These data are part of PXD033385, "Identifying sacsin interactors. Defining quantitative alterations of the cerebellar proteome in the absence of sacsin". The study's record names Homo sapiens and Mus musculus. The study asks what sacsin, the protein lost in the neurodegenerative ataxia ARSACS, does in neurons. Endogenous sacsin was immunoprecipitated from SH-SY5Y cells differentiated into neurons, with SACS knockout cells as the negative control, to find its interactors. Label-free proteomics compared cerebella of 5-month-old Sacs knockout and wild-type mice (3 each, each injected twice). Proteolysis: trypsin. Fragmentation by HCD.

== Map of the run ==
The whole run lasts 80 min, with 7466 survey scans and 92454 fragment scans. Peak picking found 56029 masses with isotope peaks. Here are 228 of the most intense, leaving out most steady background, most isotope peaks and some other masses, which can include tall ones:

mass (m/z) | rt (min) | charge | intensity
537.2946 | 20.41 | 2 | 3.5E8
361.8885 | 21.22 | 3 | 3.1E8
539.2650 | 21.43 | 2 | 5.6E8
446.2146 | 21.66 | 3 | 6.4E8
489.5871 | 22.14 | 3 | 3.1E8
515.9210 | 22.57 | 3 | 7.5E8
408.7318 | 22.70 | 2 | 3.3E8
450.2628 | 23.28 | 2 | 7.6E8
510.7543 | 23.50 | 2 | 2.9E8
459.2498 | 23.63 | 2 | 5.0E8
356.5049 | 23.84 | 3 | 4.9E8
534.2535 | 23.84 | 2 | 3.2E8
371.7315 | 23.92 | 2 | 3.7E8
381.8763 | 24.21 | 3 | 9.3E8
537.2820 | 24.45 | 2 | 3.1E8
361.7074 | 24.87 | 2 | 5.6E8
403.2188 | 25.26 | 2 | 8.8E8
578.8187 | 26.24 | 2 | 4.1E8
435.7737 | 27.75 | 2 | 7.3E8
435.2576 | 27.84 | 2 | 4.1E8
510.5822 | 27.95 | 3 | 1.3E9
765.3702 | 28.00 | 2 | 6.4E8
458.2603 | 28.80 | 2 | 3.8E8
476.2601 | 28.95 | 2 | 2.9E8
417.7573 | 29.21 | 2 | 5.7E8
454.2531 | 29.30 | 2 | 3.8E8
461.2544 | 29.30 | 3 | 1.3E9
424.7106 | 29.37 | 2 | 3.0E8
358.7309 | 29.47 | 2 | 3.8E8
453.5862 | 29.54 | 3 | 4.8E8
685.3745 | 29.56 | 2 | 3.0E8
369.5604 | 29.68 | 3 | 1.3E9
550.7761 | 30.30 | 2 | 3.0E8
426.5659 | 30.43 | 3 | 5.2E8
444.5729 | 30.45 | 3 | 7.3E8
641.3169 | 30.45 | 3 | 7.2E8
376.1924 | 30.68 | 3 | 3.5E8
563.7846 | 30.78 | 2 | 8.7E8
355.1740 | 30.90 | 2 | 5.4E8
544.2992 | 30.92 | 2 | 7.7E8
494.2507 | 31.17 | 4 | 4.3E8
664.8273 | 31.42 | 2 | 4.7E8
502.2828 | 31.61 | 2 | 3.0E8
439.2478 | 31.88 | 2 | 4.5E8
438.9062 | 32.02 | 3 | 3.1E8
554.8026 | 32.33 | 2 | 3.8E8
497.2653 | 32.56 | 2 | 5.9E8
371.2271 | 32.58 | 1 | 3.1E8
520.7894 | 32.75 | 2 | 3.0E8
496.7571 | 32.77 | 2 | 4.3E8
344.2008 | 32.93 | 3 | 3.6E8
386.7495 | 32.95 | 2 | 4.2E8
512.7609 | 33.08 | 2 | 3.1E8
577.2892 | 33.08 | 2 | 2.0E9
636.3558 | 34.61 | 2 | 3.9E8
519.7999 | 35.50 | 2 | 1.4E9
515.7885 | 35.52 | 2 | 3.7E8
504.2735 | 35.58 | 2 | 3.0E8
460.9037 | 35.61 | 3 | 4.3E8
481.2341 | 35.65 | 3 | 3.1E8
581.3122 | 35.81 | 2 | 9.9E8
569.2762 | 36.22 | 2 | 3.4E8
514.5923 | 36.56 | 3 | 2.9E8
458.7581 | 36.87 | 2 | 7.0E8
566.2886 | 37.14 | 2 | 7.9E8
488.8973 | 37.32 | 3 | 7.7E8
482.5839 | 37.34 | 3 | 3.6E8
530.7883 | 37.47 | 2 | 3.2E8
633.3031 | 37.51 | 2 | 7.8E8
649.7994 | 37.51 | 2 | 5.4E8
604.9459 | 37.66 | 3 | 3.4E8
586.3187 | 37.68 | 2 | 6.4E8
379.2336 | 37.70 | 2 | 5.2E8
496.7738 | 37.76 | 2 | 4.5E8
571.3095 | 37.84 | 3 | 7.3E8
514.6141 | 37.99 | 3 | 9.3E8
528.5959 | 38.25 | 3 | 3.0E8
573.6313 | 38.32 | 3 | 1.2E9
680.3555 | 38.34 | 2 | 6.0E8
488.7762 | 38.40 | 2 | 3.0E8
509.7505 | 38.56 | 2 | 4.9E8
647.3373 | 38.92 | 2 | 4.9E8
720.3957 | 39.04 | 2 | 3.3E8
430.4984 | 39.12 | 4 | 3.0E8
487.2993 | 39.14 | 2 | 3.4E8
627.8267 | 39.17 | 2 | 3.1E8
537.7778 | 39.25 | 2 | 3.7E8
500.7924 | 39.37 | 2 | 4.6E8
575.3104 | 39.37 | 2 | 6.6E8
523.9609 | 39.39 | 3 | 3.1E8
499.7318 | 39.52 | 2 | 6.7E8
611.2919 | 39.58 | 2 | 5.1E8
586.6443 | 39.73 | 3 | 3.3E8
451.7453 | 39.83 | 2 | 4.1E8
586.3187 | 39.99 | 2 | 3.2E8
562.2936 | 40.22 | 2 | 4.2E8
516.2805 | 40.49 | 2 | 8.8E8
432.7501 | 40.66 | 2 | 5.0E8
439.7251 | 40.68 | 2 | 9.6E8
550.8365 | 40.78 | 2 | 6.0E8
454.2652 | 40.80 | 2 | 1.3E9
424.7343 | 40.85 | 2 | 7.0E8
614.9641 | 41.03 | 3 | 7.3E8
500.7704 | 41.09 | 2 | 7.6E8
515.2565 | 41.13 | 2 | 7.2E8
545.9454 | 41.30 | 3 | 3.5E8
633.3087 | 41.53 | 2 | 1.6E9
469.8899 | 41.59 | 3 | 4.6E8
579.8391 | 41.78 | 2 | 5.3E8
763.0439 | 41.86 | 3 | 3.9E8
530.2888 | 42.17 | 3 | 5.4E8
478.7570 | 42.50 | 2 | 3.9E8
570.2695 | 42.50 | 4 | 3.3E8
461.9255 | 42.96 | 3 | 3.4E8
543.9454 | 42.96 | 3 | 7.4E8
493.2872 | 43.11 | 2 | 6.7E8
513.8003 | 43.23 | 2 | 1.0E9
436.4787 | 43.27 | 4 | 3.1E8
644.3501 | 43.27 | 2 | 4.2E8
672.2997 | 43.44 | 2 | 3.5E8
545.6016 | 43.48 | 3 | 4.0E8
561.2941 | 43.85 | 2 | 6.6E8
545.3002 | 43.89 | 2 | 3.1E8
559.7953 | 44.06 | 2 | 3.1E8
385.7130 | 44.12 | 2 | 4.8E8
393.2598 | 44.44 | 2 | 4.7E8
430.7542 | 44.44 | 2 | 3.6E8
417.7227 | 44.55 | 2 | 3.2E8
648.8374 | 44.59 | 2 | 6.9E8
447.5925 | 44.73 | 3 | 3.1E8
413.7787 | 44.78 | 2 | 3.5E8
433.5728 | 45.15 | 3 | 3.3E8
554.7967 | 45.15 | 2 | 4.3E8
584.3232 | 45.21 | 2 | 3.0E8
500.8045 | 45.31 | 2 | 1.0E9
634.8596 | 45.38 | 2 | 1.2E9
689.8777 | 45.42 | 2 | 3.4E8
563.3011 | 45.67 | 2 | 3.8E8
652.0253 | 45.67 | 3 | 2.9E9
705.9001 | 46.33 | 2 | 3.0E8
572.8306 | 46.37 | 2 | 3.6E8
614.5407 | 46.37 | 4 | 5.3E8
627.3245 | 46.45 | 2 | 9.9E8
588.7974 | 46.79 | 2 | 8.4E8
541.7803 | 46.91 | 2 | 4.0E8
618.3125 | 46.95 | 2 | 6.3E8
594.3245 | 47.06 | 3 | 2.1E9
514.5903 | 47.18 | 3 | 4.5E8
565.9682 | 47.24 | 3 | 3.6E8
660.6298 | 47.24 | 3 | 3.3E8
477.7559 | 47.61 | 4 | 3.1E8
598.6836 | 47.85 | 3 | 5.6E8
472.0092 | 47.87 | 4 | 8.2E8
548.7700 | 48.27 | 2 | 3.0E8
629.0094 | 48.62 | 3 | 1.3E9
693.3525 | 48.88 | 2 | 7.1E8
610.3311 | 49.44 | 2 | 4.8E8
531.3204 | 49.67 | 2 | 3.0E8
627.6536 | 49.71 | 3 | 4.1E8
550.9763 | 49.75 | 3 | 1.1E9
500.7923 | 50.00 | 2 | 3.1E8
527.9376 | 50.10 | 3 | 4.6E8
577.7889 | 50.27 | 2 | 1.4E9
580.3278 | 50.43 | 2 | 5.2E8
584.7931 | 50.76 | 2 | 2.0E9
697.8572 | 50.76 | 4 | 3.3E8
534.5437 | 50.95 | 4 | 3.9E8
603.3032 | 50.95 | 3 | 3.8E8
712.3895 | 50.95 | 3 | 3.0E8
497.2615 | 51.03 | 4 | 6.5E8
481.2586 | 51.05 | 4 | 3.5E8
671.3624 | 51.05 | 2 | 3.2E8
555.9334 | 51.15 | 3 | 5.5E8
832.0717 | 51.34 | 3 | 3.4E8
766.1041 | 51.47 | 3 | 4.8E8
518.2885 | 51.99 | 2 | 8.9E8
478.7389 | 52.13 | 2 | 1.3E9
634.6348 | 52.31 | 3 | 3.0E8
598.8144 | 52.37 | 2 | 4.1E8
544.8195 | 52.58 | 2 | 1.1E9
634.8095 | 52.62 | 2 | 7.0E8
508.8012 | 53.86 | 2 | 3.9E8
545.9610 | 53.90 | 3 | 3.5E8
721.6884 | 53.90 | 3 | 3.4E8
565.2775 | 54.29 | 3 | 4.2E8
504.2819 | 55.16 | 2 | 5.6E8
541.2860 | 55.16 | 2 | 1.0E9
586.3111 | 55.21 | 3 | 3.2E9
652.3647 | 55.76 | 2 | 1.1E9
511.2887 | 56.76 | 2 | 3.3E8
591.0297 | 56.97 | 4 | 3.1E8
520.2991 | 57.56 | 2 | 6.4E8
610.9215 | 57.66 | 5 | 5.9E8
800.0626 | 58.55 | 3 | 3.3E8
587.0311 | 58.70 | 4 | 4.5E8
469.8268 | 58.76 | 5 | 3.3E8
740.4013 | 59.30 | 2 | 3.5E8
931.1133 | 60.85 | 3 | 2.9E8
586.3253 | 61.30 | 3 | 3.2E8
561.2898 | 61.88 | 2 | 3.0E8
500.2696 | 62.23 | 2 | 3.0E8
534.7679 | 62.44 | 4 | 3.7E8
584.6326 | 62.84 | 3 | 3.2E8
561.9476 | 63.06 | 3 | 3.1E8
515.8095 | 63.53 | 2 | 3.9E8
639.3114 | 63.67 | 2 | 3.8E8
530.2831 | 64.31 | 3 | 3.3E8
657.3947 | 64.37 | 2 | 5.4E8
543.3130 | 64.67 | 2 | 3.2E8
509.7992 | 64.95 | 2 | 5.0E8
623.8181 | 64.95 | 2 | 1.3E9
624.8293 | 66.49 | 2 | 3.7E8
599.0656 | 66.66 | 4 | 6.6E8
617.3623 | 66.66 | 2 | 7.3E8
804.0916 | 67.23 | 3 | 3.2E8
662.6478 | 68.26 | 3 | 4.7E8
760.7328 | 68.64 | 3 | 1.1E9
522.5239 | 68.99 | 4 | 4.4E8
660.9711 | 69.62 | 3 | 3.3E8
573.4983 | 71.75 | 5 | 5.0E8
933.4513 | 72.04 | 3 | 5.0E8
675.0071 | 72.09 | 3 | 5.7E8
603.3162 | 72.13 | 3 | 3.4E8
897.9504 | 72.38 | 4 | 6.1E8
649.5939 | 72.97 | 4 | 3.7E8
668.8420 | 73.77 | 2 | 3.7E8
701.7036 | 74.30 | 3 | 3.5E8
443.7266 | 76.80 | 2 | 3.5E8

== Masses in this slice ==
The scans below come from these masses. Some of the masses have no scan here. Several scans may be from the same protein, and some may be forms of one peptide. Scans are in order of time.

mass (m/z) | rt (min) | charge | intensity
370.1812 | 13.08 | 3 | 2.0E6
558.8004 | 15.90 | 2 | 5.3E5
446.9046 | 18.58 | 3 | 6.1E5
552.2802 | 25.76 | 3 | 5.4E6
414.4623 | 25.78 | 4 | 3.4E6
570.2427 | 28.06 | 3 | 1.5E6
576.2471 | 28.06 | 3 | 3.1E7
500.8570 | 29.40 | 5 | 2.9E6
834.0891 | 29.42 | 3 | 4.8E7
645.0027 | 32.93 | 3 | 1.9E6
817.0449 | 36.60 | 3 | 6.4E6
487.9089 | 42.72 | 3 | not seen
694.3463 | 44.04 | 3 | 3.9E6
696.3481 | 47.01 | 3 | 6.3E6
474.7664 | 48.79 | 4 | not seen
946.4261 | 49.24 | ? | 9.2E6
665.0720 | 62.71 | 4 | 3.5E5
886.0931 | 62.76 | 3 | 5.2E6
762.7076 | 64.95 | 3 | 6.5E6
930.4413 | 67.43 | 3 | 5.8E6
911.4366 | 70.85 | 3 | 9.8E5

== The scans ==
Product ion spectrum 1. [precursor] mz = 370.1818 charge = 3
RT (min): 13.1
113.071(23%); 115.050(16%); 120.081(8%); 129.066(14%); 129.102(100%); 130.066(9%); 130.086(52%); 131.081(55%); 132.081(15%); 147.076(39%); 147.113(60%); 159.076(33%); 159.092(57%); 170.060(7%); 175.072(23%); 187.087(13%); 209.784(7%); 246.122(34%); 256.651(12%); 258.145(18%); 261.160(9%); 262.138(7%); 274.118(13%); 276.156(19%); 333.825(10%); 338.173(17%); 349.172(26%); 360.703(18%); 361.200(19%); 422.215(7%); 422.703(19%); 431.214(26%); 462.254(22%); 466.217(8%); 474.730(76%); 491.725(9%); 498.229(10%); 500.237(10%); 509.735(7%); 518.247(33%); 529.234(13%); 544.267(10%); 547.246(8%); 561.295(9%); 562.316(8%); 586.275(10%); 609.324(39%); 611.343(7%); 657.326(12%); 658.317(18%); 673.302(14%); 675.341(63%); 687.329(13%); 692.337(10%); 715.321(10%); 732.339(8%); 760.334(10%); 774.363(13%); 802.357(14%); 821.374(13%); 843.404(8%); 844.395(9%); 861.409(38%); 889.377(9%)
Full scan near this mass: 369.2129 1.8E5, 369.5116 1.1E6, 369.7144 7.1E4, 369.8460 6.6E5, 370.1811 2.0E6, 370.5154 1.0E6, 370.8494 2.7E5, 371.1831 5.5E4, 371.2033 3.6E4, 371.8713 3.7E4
Putative IDs: {"ASSWNREEK as its M+2 isotope": "high"}
From: Neuronal-specific septin-3 (Septin3, Q9Z1S5)
Ion assignments: 129.102 = y1-H2O; 130.066 = y2-NH3++; 130.086 = y1-NH3; 131.081 = a2; 147.076 = internal SS-CO; 147.113 = y1; 159.076 = b2; 159.092 = immonium W; 175.072 = internal SS; 246.122 = internal SW-CO; 258.145 = y2-H2O; 274.118 = internal SW; 276.156 = y2; 338.173 = y5++; 422.703 = y6-NH3++; 431.214 = y6++; 466.217 = y7-NH3++; 474.730 = y7++; 509.735 = y8-NH3++; 518.247 = y8++; 529.234 = internal NREE; 544.267 = y4-NH3; 561.295 = y4; 586.275 = internal WNRE; 657.326 = y5-H2O; 658.317 = y5-NH3; 675.341 = y5; 843.404 = y6-H2O; 844.395 = y6-NH3

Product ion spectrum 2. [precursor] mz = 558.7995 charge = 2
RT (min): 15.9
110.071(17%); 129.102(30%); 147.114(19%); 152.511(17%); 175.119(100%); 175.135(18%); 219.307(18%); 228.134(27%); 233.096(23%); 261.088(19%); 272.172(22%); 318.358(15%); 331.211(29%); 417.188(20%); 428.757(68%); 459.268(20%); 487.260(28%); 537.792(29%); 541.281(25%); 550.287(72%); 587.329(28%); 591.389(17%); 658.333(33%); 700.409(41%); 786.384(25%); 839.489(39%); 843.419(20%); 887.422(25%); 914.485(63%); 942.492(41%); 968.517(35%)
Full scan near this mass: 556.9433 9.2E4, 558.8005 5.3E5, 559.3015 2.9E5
Putative IDs: {"MERLQQGVR": "high"}
From: Excitatory amino acid transporter 1 (Slc1a3, P56564)
Ion assignments: 175.119 = y1; 233.096 = a2; 261.088 = b2; 331.211 = y3; 417.188 = b3; 428.757 = y7++; 459.268 = y4; 550.287 = precursor-NH3++; 587.329 = y5; 658.333 = b5; 700.409 = y6; 786.384 = b6; 839.489 = y7-NH3; 843.419 = b7; 914.485 = a8; 942.492 = b8; 968.517 = y8-NH3

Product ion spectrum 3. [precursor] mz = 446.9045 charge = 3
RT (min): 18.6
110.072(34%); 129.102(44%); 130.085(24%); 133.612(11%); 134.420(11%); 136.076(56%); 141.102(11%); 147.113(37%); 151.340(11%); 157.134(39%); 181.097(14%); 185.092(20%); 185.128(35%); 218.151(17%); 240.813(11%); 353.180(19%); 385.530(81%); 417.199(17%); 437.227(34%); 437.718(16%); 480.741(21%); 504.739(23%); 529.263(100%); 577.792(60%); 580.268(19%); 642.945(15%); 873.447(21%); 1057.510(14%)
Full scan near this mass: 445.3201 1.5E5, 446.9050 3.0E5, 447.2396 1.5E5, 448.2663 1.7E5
Putative IDs: {"LAPPSPAREGTDK": "high"}
From: Liprin-alpha-3 (Ppfia3, P60469)
Ion assignments: 129.102 = y1-H2O; 130.085 = y1-NH3; 147.113 = y1; 157.134 = a2; 185.092 = internal PS; 185.128 = b2; 353.180 = y6++; 385.530 = y11+++; 437.227 = y8++; 480.741 = y9++; 529.263 = y10++; 577.792 = y11++; 873.447 = y8; 1057.510 = y10

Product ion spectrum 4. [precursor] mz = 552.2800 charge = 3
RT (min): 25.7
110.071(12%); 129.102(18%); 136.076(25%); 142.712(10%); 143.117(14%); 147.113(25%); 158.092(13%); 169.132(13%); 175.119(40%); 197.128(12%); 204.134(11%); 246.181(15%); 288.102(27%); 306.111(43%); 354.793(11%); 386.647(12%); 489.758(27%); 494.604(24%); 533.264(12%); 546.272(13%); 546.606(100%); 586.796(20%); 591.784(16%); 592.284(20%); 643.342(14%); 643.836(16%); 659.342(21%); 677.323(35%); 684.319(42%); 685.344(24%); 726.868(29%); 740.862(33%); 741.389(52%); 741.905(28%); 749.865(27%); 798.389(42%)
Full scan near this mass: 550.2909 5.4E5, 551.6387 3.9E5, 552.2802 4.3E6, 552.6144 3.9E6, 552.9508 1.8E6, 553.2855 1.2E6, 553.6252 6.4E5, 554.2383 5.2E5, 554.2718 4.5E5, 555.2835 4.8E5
Putative IDs: {"RELYDRYGEQGLR": "high"}
From: DnaJ homolog subfamily A member 2 (Dnaja2, Q9QYJ0)
Ion assignments: 136.076 = immonium Y; 158.092 = y1-NH3; 175.119 = y1; 489.758 = y8++; 546.272 = precursor-H2O+++; 546.606 = precursor-NH3+++; 591.784 = b9++; 592.284 = b9++ isotope; 659.342 = y6; 677.323 = b5; 684.319 = b11++; 685.344 = y11++; 740.862 = b12++; 749.865 = y12++

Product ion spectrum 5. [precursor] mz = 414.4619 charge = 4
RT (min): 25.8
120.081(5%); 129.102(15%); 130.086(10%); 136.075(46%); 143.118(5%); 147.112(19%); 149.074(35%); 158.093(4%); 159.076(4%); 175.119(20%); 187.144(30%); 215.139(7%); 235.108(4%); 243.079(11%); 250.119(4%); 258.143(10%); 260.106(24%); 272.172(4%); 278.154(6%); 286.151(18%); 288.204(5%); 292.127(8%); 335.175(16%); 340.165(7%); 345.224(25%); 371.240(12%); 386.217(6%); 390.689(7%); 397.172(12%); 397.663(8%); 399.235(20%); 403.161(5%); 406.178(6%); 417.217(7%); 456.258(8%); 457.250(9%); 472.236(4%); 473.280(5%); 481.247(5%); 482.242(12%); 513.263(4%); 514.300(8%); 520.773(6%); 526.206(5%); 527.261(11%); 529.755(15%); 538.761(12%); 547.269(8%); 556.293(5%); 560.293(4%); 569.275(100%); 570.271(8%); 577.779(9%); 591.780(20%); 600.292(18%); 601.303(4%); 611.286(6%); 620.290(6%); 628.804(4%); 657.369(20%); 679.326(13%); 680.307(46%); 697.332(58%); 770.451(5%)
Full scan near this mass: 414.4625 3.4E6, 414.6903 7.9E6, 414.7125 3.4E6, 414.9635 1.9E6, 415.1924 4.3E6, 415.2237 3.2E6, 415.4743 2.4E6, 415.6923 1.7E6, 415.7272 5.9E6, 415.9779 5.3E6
Putative IDs: {"RELYDRYGEQGLR": "high"}
From: DnaJ homolog subfamily A member 2 (Dnaja2, Q9QYJ0)
Ion assignments: 136.075 = immonium Y; 158.093 = y1-NH3; 175.119 = y1; 286.151 = b2; 288.204 = y2; 345.224 = y3; 371.240 = a3; 399.235 = b3; 417.217 = b6++; 456.258 = y4-NH3; 473.280 = y4; 481.247 = y8-NH3++; 527.261 = b8++; 538.761 = y9-NH3++; 547.269 = y9++; 591.780 = b9++; 620.290 = y10-NH3++; 628.804 = y10++

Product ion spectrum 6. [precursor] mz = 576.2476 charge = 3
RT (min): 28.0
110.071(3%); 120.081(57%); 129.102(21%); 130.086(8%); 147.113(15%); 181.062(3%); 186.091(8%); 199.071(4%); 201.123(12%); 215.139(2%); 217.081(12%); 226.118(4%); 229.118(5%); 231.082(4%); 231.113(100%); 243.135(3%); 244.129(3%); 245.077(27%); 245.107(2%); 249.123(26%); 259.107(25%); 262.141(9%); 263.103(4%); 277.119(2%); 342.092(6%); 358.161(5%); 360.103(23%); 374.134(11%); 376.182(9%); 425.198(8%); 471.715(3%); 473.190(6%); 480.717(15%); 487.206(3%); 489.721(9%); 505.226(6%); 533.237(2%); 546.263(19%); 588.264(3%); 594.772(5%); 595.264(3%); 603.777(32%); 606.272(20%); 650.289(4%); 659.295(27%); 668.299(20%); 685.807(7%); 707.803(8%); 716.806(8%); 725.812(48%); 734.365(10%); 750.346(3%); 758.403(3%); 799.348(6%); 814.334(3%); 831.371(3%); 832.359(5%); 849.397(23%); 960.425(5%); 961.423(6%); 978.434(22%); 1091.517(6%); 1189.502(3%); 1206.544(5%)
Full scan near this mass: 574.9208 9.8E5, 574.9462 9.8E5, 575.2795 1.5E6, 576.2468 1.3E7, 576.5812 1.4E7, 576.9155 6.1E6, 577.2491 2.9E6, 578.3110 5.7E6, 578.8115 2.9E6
Putative IDs: {"EFDEDLEDKTENDK": "high"}
From: Neuronal-specific septin-3 (Septin3, Q9Z1S5)
Ion assignments: 120.081 = immonium F; 129.102 = y1-H2O; 130.086 = y1-NH3; 147.113 = y1; 201.123 = internal DL-CO; 215.139 = internal LE-CO; 217.081 = internal DE-CO; 229.118 = internal DL; 243.135 = internal LE; 244.129 = y2-H2O; 245.077 = internal DE; 249.123 = a2; 259.107 = b2-H2O; 262.141 = y2; 263.103 = internal FD; 277.119 = b2; 342.092 = internal DED-H2O; 358.161 = internal EDL; 360.103 = internal DED; 374.134 = b3-H2O; 376.182 = y3; 425.198 = y7++; 473.190 = internal DEDL; 480.717 = y8-H2O++; 487.206 = internal EDLE; 489.721 = y8++; 505.226 = y4; 533.237 = y13+++; 546.263 = y9++; 588.264 = y5-H2O; 594.772 = y10-H2O++; 595.264 = y10-NH3++; 603.777 = y10++; 606.272 = y5; 659.295 = y11-H2O++; 668.299 = y11++; 716.806 = y12-H2O++; 725.812 = y12++; 734.365 = y6; 799.348 = y13++; 832.359 = y7-NH3; 849.397 = y7; 960.425 = y8-H2O; 961.423 = y8-NH3; 978.434 = y8; 1091.517 = y9; 1206.544 = y10

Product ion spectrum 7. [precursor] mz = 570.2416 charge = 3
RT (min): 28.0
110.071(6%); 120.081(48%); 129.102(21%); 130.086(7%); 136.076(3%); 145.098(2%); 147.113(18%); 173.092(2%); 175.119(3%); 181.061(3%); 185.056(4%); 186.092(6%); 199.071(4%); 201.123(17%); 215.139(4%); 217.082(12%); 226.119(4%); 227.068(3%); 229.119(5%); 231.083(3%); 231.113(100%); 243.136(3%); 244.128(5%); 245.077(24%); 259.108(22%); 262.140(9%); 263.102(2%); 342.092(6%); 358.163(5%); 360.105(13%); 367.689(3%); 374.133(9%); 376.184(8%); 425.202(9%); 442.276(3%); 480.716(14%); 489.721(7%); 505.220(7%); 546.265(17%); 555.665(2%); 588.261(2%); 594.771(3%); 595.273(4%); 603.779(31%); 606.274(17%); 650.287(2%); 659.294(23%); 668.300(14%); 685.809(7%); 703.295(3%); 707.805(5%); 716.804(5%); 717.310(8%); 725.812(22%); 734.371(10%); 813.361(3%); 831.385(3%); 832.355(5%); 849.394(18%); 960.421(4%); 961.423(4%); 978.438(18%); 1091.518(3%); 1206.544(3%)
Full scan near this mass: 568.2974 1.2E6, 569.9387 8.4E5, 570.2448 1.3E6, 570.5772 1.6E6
Relative to scan 6, the neutral mass is about 18.02 Da lighter. The peaks in common include that scan's y8, y8++, y9, y9++, y10, y10++, y11++ and y12++. Shifted by that mass: that scan's b2 to 259.108.
Putative IDs: {"[-18.0106]-EFDEDLEDKTENDK": "medium"}
From: Neuronal-specific septin-3 (Septin3, Q9Z1S5), if the peptide is right
Ion assignments: 120.081 = immonium F; 129.102 = y1-H2O; 130.086 = y1-NH3; 147.113 = y1; 201.123 = internal DL-CO; 215.139 = internal LE-CO; 217.082 = internal DE-CO; 227.068 = internal DE-H2O; 229.119 = internal DL; 231.113 = a2; 243.136 = internal LE; 244.128 = y2-H2O; 245.077 = internal DE; 259.108 = b2; 262.140 = y2; 263.102 = internal FD; 342.092 = internal DED-H2O; 358.163 = internal EDL; 360.105 = internal DED; 367.689 = y6++; 374.133 = b3; 376.184 = y3; 425.202 = y7++; 480.716 = y8-H2O++; 489.721 = y8++; 505.220 = y4; 546.265 = y9++; 588.261 = y5-H2O; 594.771 = y10-H2O++; 595.273 = y10-NH3++; 603.779 = y10++; 606.274 = y5; 659.294 = y11-H2O++; 668.300 = y11++; 716.804 = y12-H2O++; 717.310 = y12-H2O++ isotope; 725.812 = y12++; 734.371 = y6; 831.385 = y7-H2O; 849.394 = y7; 960.421 = y8-H2O; 961.423 = y8-NH3; 978.438 = y8; 1091.518 = y9; 1206.544 = y10

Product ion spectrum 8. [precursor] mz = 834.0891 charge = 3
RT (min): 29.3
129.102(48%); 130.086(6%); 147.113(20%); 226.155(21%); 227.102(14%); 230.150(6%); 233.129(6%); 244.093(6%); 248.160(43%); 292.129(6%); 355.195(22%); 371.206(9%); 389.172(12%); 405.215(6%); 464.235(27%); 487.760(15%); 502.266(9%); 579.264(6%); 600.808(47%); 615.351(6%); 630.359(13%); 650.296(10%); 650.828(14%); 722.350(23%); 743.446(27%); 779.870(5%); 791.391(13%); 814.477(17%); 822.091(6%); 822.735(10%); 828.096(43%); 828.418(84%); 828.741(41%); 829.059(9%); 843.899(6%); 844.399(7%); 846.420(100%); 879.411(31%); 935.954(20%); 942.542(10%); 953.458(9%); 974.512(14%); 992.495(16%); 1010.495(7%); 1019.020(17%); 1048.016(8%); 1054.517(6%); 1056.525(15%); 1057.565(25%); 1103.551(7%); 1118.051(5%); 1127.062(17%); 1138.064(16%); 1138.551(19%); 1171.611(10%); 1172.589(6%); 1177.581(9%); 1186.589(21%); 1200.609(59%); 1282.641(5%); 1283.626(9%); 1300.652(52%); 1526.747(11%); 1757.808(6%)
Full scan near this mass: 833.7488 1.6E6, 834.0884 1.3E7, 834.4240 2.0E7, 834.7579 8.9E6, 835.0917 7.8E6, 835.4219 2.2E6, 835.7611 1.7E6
Putative IDs: {"KPYQLIAQDNEPEKPVADSETK": "high"}
From: Excitatory amino acid transporter 1 (Slc1a3, P56564)
Ion assignments: 129.102 = y1-H2O; 130.086 = y1-NH3; 147.113 = y1; 226.155 = b2; 227.102 = internal EP; 230.150 = y2-H2O; 244.093 = internal QD; 248.160 = y2; 292.129 = internal YQ; 355.195 = internal PEK; 371.206 = b3-H2O; 405.215 = internal YQL; 464.235 = y4; 487.760 = y9++; 502.266 = internal PYQL; 579.264 = y5; 600.808 = y11++; 615.351 = internal PYQLI; 630.359 = b5; 650.296 = y6; 650.828 = b11++; 722.350 = y13++; 743.446 = b6; 779.870 = y14++; 791.391 = y21+++; 814.477 = b7; 828.418 = precursor-NH3+++; 843.899 = y15++; 844.399 = y15++ isotope; 846.420 = y8; 879.411 = y16++; 935.954 = y17++; 942.542 = b8; 974.512 = y9; 992.495 = y18++; 1010.495 = b18-NH3++; 1019.020 = b18++; 1048.016 = y19-NH3++; 1056.525 = y19++; 1057.565 = b9; 1103.551 = y10; 1118.051 = b20-H2O++; 1127.062 = b20++; 1138.064 = y20++; 1171.611 = b10; 1177.581 = b21++; 1186.589 = y21++; 1200.609 = y11; 1282.641 = b11-H2O; 1283.626 = b11-NH3; 1300.652 = b11; 1526.747 = b13; 1757.808 = y16

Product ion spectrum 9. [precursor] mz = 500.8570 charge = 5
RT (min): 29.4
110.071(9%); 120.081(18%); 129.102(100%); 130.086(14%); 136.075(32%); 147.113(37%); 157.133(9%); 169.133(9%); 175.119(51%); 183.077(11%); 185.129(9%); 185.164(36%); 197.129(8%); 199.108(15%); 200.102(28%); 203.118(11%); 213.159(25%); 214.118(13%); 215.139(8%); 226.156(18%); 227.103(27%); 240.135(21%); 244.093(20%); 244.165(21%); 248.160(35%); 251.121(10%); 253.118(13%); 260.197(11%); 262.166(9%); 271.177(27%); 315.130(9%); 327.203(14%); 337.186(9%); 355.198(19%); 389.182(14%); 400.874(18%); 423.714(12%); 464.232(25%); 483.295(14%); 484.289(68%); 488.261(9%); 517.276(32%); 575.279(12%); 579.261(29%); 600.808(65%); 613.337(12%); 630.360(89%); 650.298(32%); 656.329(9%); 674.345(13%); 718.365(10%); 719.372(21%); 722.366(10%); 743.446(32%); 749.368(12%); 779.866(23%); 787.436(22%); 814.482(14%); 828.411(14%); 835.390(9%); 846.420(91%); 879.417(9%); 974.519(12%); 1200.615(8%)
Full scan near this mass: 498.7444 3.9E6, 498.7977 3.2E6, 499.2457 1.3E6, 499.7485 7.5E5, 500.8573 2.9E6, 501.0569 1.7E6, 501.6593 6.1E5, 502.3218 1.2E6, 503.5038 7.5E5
Same neutral mass as scan 8, at another charge and at about the same time. Shared peaks include that scan's y5, y6, y8, y9, y11, y11++, y14++ and y16++.
Putative IDs: {"KPYQLIAQDNEPEKPVADSETK": "high"}
From: Excitatory amino acid transporter 1 (Slc1a3, P56564)
Ion assignments: 129.102 = y1-H2O; 130.086 = y1-NH3; 136.075 = immonium Y; 147.113 = y1; 157.133 = internal IA-CO; 169.133 = internal PV-CO; 185.129 = internal IA; 197.129 = internal PV; 199.108 = internal EP-CO; 200.102 = internal AQ; 226.156 = b2; 227.103 = internal EP; 244.093 = internal QD; 248.160 = y2; 315.130 = internal AQD; 337.186 = internal PEK-H2O; 355.198 = internal PEK; 389.182 = internal PYQ; 400.874 = y11+++; 423.714 = y8++; 464.232 = y4; 517.276 = b4; 579.261 = y5; 600.808 = y11++; 613.337 = b5-NH3; 630.360 = b5; 650.298 = y6; 656.329 = y12-H2O++; 743.446 = b6; 749.368 = y7; 779.866 = y14++; 814.482 = b7; 828.411 = y8-H2O; 835.390 = y15-NH3++; 846.420 = y8; 879.417 = y16++; 974.519 = y9; 1200.615 = y11

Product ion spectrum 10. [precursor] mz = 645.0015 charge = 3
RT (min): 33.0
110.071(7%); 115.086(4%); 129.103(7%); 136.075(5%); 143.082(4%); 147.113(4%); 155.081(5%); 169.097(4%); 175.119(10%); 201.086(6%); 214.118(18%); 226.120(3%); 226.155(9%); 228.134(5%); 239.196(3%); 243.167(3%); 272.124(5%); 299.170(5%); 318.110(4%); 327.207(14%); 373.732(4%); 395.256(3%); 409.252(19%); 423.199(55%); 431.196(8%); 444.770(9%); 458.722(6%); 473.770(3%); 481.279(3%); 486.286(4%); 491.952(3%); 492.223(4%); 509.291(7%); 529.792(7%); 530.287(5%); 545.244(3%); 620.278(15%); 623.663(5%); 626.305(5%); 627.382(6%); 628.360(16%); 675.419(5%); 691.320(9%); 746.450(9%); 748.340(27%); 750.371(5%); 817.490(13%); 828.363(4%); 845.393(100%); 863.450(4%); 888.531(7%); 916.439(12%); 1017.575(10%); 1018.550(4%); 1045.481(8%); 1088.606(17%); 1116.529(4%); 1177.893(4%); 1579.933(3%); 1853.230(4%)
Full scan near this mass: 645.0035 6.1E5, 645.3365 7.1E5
Putative IDs: {"LPKPPAAAAAEAPGAGAGMER": "high"}
From: Regulating synaptic membrane exocytosis protein 4 (Rims4, Q3UYK4)
Ion assignments: 115.086 = internal AA-CO; 143.082 = internal AA; 155.081 = internal PG; 169.097 = internal PA; 175.119 = y1; 201.086 = internal AE; 214.118 = internal AAA; 226.120 = internal APG; 226.155 = internal PK; 272.124 = internal AAE; 318.110 = internal GME; 373.732 = b8++; 409.252 = b9++; 423.199 = y9++; 444.770 = b10++; 458.722 = y10++; 492.223 = y4; 509.291 = b11++; 545.244 = y5-H2O; 620.278 = y6; 675.419 = b7; 691.320 = y7; 746.450 = b8; 748.340 = y8; 817.490 = b9; 828.363 = y9-NH3; 845.393 = y9; 888.531 = b10; 916.439 = y10; 1017.575 = b11; 1045.481 = y11; 1088.606 = b12

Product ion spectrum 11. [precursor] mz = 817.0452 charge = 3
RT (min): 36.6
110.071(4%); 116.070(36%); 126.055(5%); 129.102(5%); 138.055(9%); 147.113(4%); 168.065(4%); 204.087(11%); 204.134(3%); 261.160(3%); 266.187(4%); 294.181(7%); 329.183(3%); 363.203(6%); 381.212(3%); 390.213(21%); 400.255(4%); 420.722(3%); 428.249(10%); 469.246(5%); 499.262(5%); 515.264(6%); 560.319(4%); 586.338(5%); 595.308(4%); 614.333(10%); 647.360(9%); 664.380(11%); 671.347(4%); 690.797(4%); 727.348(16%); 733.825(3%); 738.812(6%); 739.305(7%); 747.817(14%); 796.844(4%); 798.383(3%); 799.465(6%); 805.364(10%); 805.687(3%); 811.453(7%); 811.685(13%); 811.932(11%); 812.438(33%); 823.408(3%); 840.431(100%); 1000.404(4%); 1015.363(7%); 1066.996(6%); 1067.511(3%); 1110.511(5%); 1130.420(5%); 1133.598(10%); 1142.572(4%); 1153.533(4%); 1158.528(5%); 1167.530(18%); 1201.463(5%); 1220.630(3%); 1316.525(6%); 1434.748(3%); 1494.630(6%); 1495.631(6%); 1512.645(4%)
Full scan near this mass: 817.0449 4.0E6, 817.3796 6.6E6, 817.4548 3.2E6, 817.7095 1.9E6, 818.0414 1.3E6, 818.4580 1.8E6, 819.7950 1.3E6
Putative IDs: {"RLNDNGGLPPVSVDTEESHDSNP": "high"}
From: Neuronal-specific septin-3 (Septin3, Q9Z1S5)
Ion assignments: 110.071 = immonium H; 116.070 = y1; 294.181 = internal PPV; 381.212 = internal PPVS; 420.722 = b8++; 469.246 = b9++; 499.262 = b4; 595.308 = internal PPVSVD; 727.348 = b7; 747.817 = y14-H2O++; 796.844 = y15-NH3++; 812.438 = a8; 823.408 = b8-NH3; 840.431 = b8; 1066.996 = b20++; 1110.511 = b21++; 1130.420 = y10; 1133.598 = b11; 1158.528 = b22-H2O++; 1167.530 = b22++; 1220.630 = b12; 1316.525 = y12; 1494.630 = y14-H2O; 1495.631 = y14-NH3; 1512.645 = y14

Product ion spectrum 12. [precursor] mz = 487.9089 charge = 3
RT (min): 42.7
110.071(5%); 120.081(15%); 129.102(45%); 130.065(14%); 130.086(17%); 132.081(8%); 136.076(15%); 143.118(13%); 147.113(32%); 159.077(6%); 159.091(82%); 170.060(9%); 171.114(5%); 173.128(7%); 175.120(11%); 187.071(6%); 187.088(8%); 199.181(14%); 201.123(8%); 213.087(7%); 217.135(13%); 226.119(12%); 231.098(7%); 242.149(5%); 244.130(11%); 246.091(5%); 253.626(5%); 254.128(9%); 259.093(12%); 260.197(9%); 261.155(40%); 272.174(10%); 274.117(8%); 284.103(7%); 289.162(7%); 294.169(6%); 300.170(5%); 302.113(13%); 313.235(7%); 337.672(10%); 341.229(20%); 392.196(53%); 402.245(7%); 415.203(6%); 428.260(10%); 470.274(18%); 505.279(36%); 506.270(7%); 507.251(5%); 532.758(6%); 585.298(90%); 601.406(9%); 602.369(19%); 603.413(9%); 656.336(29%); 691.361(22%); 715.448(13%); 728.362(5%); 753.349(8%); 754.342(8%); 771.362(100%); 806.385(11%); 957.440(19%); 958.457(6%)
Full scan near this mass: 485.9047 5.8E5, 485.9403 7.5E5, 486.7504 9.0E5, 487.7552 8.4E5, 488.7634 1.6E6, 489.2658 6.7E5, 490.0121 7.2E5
Putative IDs: {"RAIEDADWIMNK": "high"}
From: LYR motif-containing protein 9 (Lyrm9, Q3UN90)
Ion assignments: 129.102 = y1-H2O; 130.086 = y1-NH3; 147.113 = y1; 159.077 = internal DA-CO; 159.091 = immonium W; 187.071 = internal DA; 244.130 = y2-NH3; 246.091 = internal MN; 261.155 = y2; 272.174 = internal WI-CO; 274.117 = internal DW-CO; 300.170 = internal WI; 302.113 = internal DW; 313.235 = a3; 337.672 = y5-NH3++; 341.229 = b3; 392.196 = y3; 470.274 = b4; 505.279 = y4; 585.298 = b5; 656.336 = b6; 691.361 = y5; 753.349 = b7-H2O; 754.342 = b7-NH3; 771.362 = b7; 806.385 = y6; 957.440 = b8

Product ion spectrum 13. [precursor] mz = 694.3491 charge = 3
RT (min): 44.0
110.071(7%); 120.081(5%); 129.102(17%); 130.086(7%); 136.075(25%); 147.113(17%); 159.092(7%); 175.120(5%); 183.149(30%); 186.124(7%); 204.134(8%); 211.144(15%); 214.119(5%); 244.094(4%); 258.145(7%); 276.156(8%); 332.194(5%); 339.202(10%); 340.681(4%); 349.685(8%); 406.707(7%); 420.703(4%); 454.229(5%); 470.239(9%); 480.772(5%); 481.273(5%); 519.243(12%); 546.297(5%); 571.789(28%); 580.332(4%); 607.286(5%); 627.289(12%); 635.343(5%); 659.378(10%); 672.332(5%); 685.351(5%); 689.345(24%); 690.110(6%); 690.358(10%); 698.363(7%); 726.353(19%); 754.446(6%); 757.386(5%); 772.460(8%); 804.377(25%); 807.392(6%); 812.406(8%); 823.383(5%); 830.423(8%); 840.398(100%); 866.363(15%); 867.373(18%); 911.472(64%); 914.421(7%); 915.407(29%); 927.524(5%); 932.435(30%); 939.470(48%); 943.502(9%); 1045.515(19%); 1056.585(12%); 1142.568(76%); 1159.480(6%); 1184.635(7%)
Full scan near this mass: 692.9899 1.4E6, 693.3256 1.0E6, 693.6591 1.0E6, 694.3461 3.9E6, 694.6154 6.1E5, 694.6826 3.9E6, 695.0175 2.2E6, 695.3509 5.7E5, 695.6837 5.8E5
Putative IDs: {"GRYYSVNVPIQDGIQDEK": "high"}
From: Histone deacetylase 8 (Hdac8, Q8VH37)
Ion assignments: 129.102 = y1-H2O; 130.086 = y1-NH3; 136.075 = immonium Y; 147.113 = y1; 183.149 = internal PI-CO; 186.124 = internal VN-CO; 211.144 = internal PI; 214.119 = internal VN; 244.094 = internal QD; 258.145 = y2-H2O; 276.156 = y2; 339.202 = internal PIQ; 420.703 = b7++; 454.229 = internal PIQD; 470.239 = b8++; 519.243 = y4; 571.789 = y10++; 627.289 = b5; 689.345 = y6; 698.363 = a6; 726.353 = b6; 804.377 = y7; 812.406 = a7; 823.383 = b7-NH3; 840.398 = b7; 911.472 = a8; 914.421 = y8-H2O; 915.407 = y8-NH3; 932.435 = y8; 939.470 = b8; 1045.515 = y9; 1142.568 = y10

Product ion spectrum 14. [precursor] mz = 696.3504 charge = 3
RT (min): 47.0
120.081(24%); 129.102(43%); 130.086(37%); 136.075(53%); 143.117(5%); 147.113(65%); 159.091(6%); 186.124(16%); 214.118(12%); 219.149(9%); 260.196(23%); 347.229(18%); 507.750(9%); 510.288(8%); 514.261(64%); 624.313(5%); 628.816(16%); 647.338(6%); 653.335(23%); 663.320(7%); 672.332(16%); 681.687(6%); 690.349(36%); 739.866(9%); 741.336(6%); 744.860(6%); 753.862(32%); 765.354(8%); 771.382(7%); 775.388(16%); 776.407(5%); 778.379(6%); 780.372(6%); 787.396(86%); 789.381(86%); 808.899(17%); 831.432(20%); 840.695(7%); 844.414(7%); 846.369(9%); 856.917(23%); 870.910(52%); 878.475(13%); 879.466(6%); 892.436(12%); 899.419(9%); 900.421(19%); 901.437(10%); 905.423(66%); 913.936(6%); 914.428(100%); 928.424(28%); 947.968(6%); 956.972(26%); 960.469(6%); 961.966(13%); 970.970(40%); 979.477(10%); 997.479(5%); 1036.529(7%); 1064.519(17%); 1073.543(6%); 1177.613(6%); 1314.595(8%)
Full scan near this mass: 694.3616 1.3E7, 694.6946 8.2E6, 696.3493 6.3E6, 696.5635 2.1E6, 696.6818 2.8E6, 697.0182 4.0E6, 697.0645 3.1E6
Putative IDs: {"ERIDTRNELESYAYSLK": "high"}
From: Endoplasmic reticulum chaperone BiP (Hspa5, P20029)
Ion assignments: 129.102 = y1-H2O; 130.086 = y1-NH3; 136.075 = immonium Y; 147.113 = y1; 260.196 = y2; 347.229 = y3; 507.750 = b8++; 510.288 = y4; 514.261 = b4; 628.816 = b10++; 653.335 = y16+++; 663.320 = b11-H2O++; 672.332 = b11++; 690.349 = precursor-H2O+++; 744.860 = b12-H2O++; 753.862 = b12++; 780.372 = b13-H2O++; 787.396 = y13++; 789.381 = b13++; 831.432 = y7; 870.910 = b14++; 892.436 = y15-H2O++; 905.423 = b15-H2O++; 914.428 = b15++; 960.469 = y8; 961.966 = b16-H2O++; 970.970 = b16++; 997.479 = b8-NH3; 1073.543 = y9

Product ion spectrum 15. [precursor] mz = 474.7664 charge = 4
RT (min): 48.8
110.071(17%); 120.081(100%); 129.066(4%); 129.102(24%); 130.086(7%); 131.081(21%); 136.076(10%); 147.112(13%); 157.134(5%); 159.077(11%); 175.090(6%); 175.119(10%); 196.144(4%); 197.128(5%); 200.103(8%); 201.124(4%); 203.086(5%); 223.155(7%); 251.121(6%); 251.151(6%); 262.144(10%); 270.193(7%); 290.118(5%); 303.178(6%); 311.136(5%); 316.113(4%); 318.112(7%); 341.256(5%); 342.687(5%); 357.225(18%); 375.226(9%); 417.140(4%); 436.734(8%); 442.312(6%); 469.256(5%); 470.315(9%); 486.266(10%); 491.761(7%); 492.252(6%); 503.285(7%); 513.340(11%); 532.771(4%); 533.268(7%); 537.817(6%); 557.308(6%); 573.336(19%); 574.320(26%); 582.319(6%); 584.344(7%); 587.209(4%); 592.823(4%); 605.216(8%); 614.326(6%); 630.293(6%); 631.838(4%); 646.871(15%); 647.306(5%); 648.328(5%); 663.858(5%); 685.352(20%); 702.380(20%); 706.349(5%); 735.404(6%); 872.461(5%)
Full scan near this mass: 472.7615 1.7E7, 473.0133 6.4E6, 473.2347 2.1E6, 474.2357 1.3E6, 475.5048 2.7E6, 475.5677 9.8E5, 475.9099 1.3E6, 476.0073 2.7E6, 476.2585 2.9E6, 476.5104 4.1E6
Putative IDs: {"RISINQALQHAFIQEK": "high"}
From: Serine/threonine-protein kinase PRP4 homolog (Prp4k, Q61136)
Ion assignments: 110.071 = immonium H; 120.081 = immonium F; 129.102 = y1-H2O; 130.086 = y1-NH3; 147.112 = y1; 270.193 = b2; 357.225 = b3; 436.734 = y7++; 469.256 = internal HAFI; 491.761 = y8-H2O++; 492.252 = y8-NH3++; 557.308 = y9++; 584.344 = b5; 592.823 = y10++; 735.404 = y6; 872.461 = y7

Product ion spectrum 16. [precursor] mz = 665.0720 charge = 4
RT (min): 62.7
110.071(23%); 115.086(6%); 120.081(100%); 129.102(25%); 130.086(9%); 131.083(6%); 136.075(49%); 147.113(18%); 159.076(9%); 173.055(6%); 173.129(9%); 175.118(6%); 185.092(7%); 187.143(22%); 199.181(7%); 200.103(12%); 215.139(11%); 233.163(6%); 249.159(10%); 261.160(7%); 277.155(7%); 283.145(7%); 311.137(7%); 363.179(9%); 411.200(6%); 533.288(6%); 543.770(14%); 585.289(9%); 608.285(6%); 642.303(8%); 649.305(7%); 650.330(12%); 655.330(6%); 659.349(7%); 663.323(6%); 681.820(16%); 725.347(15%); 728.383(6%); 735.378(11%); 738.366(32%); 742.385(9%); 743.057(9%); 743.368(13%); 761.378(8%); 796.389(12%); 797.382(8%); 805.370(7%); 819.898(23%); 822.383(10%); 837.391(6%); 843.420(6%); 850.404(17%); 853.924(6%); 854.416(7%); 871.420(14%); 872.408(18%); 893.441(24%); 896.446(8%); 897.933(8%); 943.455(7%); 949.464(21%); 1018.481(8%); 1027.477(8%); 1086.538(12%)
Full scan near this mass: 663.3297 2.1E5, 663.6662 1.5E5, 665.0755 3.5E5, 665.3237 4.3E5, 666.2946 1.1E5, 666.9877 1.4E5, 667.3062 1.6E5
Putative IDs: {"LPSTGEGTQFYLFEHVDNAQQFK as its M+1 isotope": "high"}
From: Heme oxygenase 2 (Hmox2, O70252)
Ion assignments: 110.071 = immonium H; 120.081 = immonium F; 129.102 = y1-H2O; 130.086 = y1-NH3; 131.083 = internal TG-CO; 136.075 = immonium Y; 147.113 = y1; 159.076 = internal TG; 185.092 = internal PS; 200.103 = internal AQ; 233.163 = internal LF-CO; 261.160 = internal LF; 277.155 = y2-NH3; 283.145 = internal FY-CO; 311.137 = internal FY; 543.770 = y9++; 585.289 = b6; 608.285 = y10++; 642.303 = b7; 681.820 = y11++; 725.347 = b8-H2O; 735.378 = y6; 738.366 = y12++; 743.368 = b8; 819.898 = y13++; 843.420 = a9; 850.404 = y7; 854.416 = b15++; 871.420 = b9; 893.441 = y14++; 949.464 = y8; 1018.481 = b10; 1027.477 = y17-H2O++; 1086.538 = y9

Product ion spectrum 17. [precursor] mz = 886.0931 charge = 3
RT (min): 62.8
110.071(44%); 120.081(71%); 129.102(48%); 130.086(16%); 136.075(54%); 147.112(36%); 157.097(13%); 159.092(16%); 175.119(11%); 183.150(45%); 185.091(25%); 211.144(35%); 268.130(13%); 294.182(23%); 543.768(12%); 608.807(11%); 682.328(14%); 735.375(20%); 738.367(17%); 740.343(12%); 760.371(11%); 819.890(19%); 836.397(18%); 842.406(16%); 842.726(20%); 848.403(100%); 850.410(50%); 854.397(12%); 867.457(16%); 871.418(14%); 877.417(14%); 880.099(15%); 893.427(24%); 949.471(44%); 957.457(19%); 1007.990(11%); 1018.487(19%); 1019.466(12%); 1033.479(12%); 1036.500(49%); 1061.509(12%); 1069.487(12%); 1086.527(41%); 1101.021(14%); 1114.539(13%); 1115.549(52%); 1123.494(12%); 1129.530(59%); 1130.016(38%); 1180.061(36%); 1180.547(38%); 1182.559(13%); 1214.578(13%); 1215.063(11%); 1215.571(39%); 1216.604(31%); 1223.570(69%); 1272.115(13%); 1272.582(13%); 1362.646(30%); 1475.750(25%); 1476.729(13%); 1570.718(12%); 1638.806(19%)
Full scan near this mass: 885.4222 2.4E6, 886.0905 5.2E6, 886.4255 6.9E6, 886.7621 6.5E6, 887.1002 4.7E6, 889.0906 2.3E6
Putative IDs: {"LPSTGEGTQFYLFEHVDNAQQFK": "high"}
From: Heme oxygenase 2 (Hmox2, O70252)
Ion assignments: 110.071 = immonium H; 120.081 = immonium F; 129.102 = y1-H2O; 130.086 = y1-NH3; 136.075 = immonium Y; 147.112 = y1; 157.097 = internal PS-CO; 183.150 = a2; 185.091 = internal PS; 211.144 = b2; 294.182 = y2; 543.768 = y9++; 735.375 = y6; 738.367 = y12++; 819.890 = y13++; 848.403 = y22+++; 850.410 = y7; 854.397 = b15++; 871.418 = b9; 880.099 = precursor-H2O+++; 893.427 = y14++; 949.471 = y8; 957.457 = y15++; 1007.990 = y16++; 1018.487 = b10; 1036.500 = y17++; 1069.487 = y9-NH3; 1086.527 = y9; 1101.021 = y18++; 1129.530 = y19++; 1180.061 = y20++; 1214.578 = y21-H2O++; 1215.063 = y21-NH3++; 1215.571 = y10; 1223.570 = y21++; 1272.115 = y22++; 1362.646 = y11; 1475.750 = y12; 1570.718 = b14; 1638.806 = y13

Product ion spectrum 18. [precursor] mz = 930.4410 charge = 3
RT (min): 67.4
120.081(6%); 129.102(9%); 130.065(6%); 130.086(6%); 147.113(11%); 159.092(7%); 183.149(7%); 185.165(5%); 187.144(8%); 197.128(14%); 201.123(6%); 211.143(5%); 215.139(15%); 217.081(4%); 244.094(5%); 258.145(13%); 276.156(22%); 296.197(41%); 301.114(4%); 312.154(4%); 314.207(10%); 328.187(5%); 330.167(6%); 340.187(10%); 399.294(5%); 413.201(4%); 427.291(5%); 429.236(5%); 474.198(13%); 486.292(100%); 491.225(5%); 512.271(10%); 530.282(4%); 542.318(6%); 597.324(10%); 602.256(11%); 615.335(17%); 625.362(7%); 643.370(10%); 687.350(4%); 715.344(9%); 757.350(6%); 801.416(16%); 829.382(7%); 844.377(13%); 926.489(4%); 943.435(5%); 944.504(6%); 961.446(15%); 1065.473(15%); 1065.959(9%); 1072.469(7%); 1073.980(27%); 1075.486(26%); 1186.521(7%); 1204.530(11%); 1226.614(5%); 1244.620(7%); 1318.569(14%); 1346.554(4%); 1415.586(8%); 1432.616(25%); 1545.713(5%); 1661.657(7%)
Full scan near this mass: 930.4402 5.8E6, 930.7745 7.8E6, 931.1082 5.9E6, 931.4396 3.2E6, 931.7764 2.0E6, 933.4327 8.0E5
Putative IDs: {"LTVIDTPGFGDQINNENC[+57.0215]WEPIEK": "high"}
From: Neuronal-specific septin-3 (Septin3, Q9Z1S5)
Ion assignments: 120.081 = immonium F; 129.102 = y1-H2O; 130.086 = y1-NH3; 147.113 = y1; 159.092 = immonium W; 183.149 = internal PI-CO; 187.144 = a2; 197.128 = b2-H2O; 201.123 = internal TV; 211.143 = internal PI; 215.139 = b2; 217.081 = internal DT; 244.094 = internal DQ; 258.145 = y2-H2O; 276.156 = y2; 296.197 = b3-H2O; 301.114 = internal GDQ; 312.154 = internal IDT-H2O; 314.207 = b3; 328.187 = internal VID; 330.167 = internal IDT; 340.187 = internal EPI; 399.294 = a4; 427.291 = b4; 429.236 = internal TVID; 474.198 = internal PGFGD; 486.292 = y4; 542.318 = b5; 597.324 = y5-H2O; 602.256 = internal PGFGDQ; 615.335 = y5; 625.362 = b6-H2O; 643.370 = b6; 801.416 = y6; 926.489 = b9-H2O; 943.435 = y7-H2O; 944.504 = b9; 961.446 = y7; 1065.473 = y18-NH3++; 1073.980 = y18++; 1075.486 = y8; 1186.521 = y9-H2O; 1204.530 = y9; 1226.614 = b12-H2O; 1244.620 = b12; 1318.569 = y10; 1415.586 = y11-NH3; 1432.616 = y11; 1545.713 = y12

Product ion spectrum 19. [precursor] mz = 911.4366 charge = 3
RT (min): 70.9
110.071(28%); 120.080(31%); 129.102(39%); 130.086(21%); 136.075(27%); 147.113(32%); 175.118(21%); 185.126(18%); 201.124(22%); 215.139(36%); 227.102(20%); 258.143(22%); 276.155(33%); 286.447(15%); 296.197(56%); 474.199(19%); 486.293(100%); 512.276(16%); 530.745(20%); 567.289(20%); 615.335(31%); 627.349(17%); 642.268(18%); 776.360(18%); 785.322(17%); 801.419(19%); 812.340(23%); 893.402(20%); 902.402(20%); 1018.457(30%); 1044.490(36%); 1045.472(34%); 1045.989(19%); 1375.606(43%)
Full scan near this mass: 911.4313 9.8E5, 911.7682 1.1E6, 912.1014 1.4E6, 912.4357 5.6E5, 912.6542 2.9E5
Compared with scan 18, the neutral mass is about 57.01 Da lighter. Recurring here: scan 18's b2, y1, y2, y4, y5 and y6. Moved by the same mass, divided by the ion's charge: that scan's y8 to 1018.457, y11 to 1375.606, y18++ to 1045.472.
Putative IDs: {"LTVIDTPGFGDQINNENCWEPIEK": "fairly high"}
From: Neuronal-specific septin-3 (Septin3, Q9Z1S5)
Ion assignments: 120.080 = immonium F; 129.102 = y1-H2O; 130.086 = y1-NH3; 147.113 = y1; 201.124 = internal TV; 215.139 = b2; 227.102 = internal EP; 258.143 = y2-H2O; 276.155 = y2; 296.197 = b3-H2O; 474.199 = internal PGFGD; 486.293 = y4; 615.335 = y5; 801.419 = y6; 1018.457 = y8; 1045.472 = y18++; 1375.606 = y11

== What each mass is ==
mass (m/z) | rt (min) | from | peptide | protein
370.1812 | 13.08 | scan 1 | ASSWNREEK as its M+2 isotope | Septin3
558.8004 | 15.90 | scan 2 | MERLQQGVR | Slc1a3
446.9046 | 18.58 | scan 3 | LAPPSPAREGTDK | Ppfia3
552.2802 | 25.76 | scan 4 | RELYDRYGEQGLR | Dnaja2
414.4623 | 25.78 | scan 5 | RELYDRYGEQGLR | Dnaja2
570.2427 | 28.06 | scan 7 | [-18.0106]-EFDEDLEDKTENDK (uncertain) | Septin3, if the peptide is right
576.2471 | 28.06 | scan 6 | EFDEDLEDKTENDK | Septin3
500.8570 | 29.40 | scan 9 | KPYQLIAQDNEPEKPVADSETK | Slc1a3
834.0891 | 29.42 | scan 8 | KPYQLIAQDNEPEKPVADSETK | Slc1a3
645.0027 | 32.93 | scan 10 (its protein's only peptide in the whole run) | LPKPPAAAAAEAPGAGAGMER | Rims4 (rests on one peptide)
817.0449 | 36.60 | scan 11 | RLNDNGGLPPVSVDTEESHDSNP | Septin3
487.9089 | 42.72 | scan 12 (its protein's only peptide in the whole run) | RAIEDADWIMNK | Lyrm9 (rests on one peptide)
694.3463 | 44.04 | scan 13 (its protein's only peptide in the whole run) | GRYYSVNVPIQDGIQDEK | Hdac8 (rests on one peptide)
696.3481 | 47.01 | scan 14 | ERIDTRNELESYAYSLK | Hspa5
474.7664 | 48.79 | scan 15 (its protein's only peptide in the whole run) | RISINQALQHAFIQEK | Prp4k (rests on one peptide)
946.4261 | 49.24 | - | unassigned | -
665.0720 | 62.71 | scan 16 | LPSTGEGTQFYLFEHVDNAQQFK as its M+1 isotope | Hmox2
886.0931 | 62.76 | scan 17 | LPSTGEGTQFYLFEHVDNAQQFK | Hmox2
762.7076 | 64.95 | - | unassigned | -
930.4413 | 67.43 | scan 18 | LTVIDTPGFGDQINNENC[+57.0215]WEPIEK | Septin3
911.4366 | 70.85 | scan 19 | LTVIDTPGFGDQINNENCWEPIEK | Septin3

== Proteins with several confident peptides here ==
- Scans 1, 6, 11, 18 and 19: 4 peptides of Neuronal-specific septin-3 (Septin3, Q9Z1S5). These scans cover residues 90-98, 121-144, 240-253 and 328-350 of its 350 residues. Scan 7 may belong here too.
- Scans 2, 8 and 9: 2 peptides of Excitatory amino acid transporter 1 (Slc1a3, P56564). These scans cover residues 15-23 and 521-542 of its 543 residues.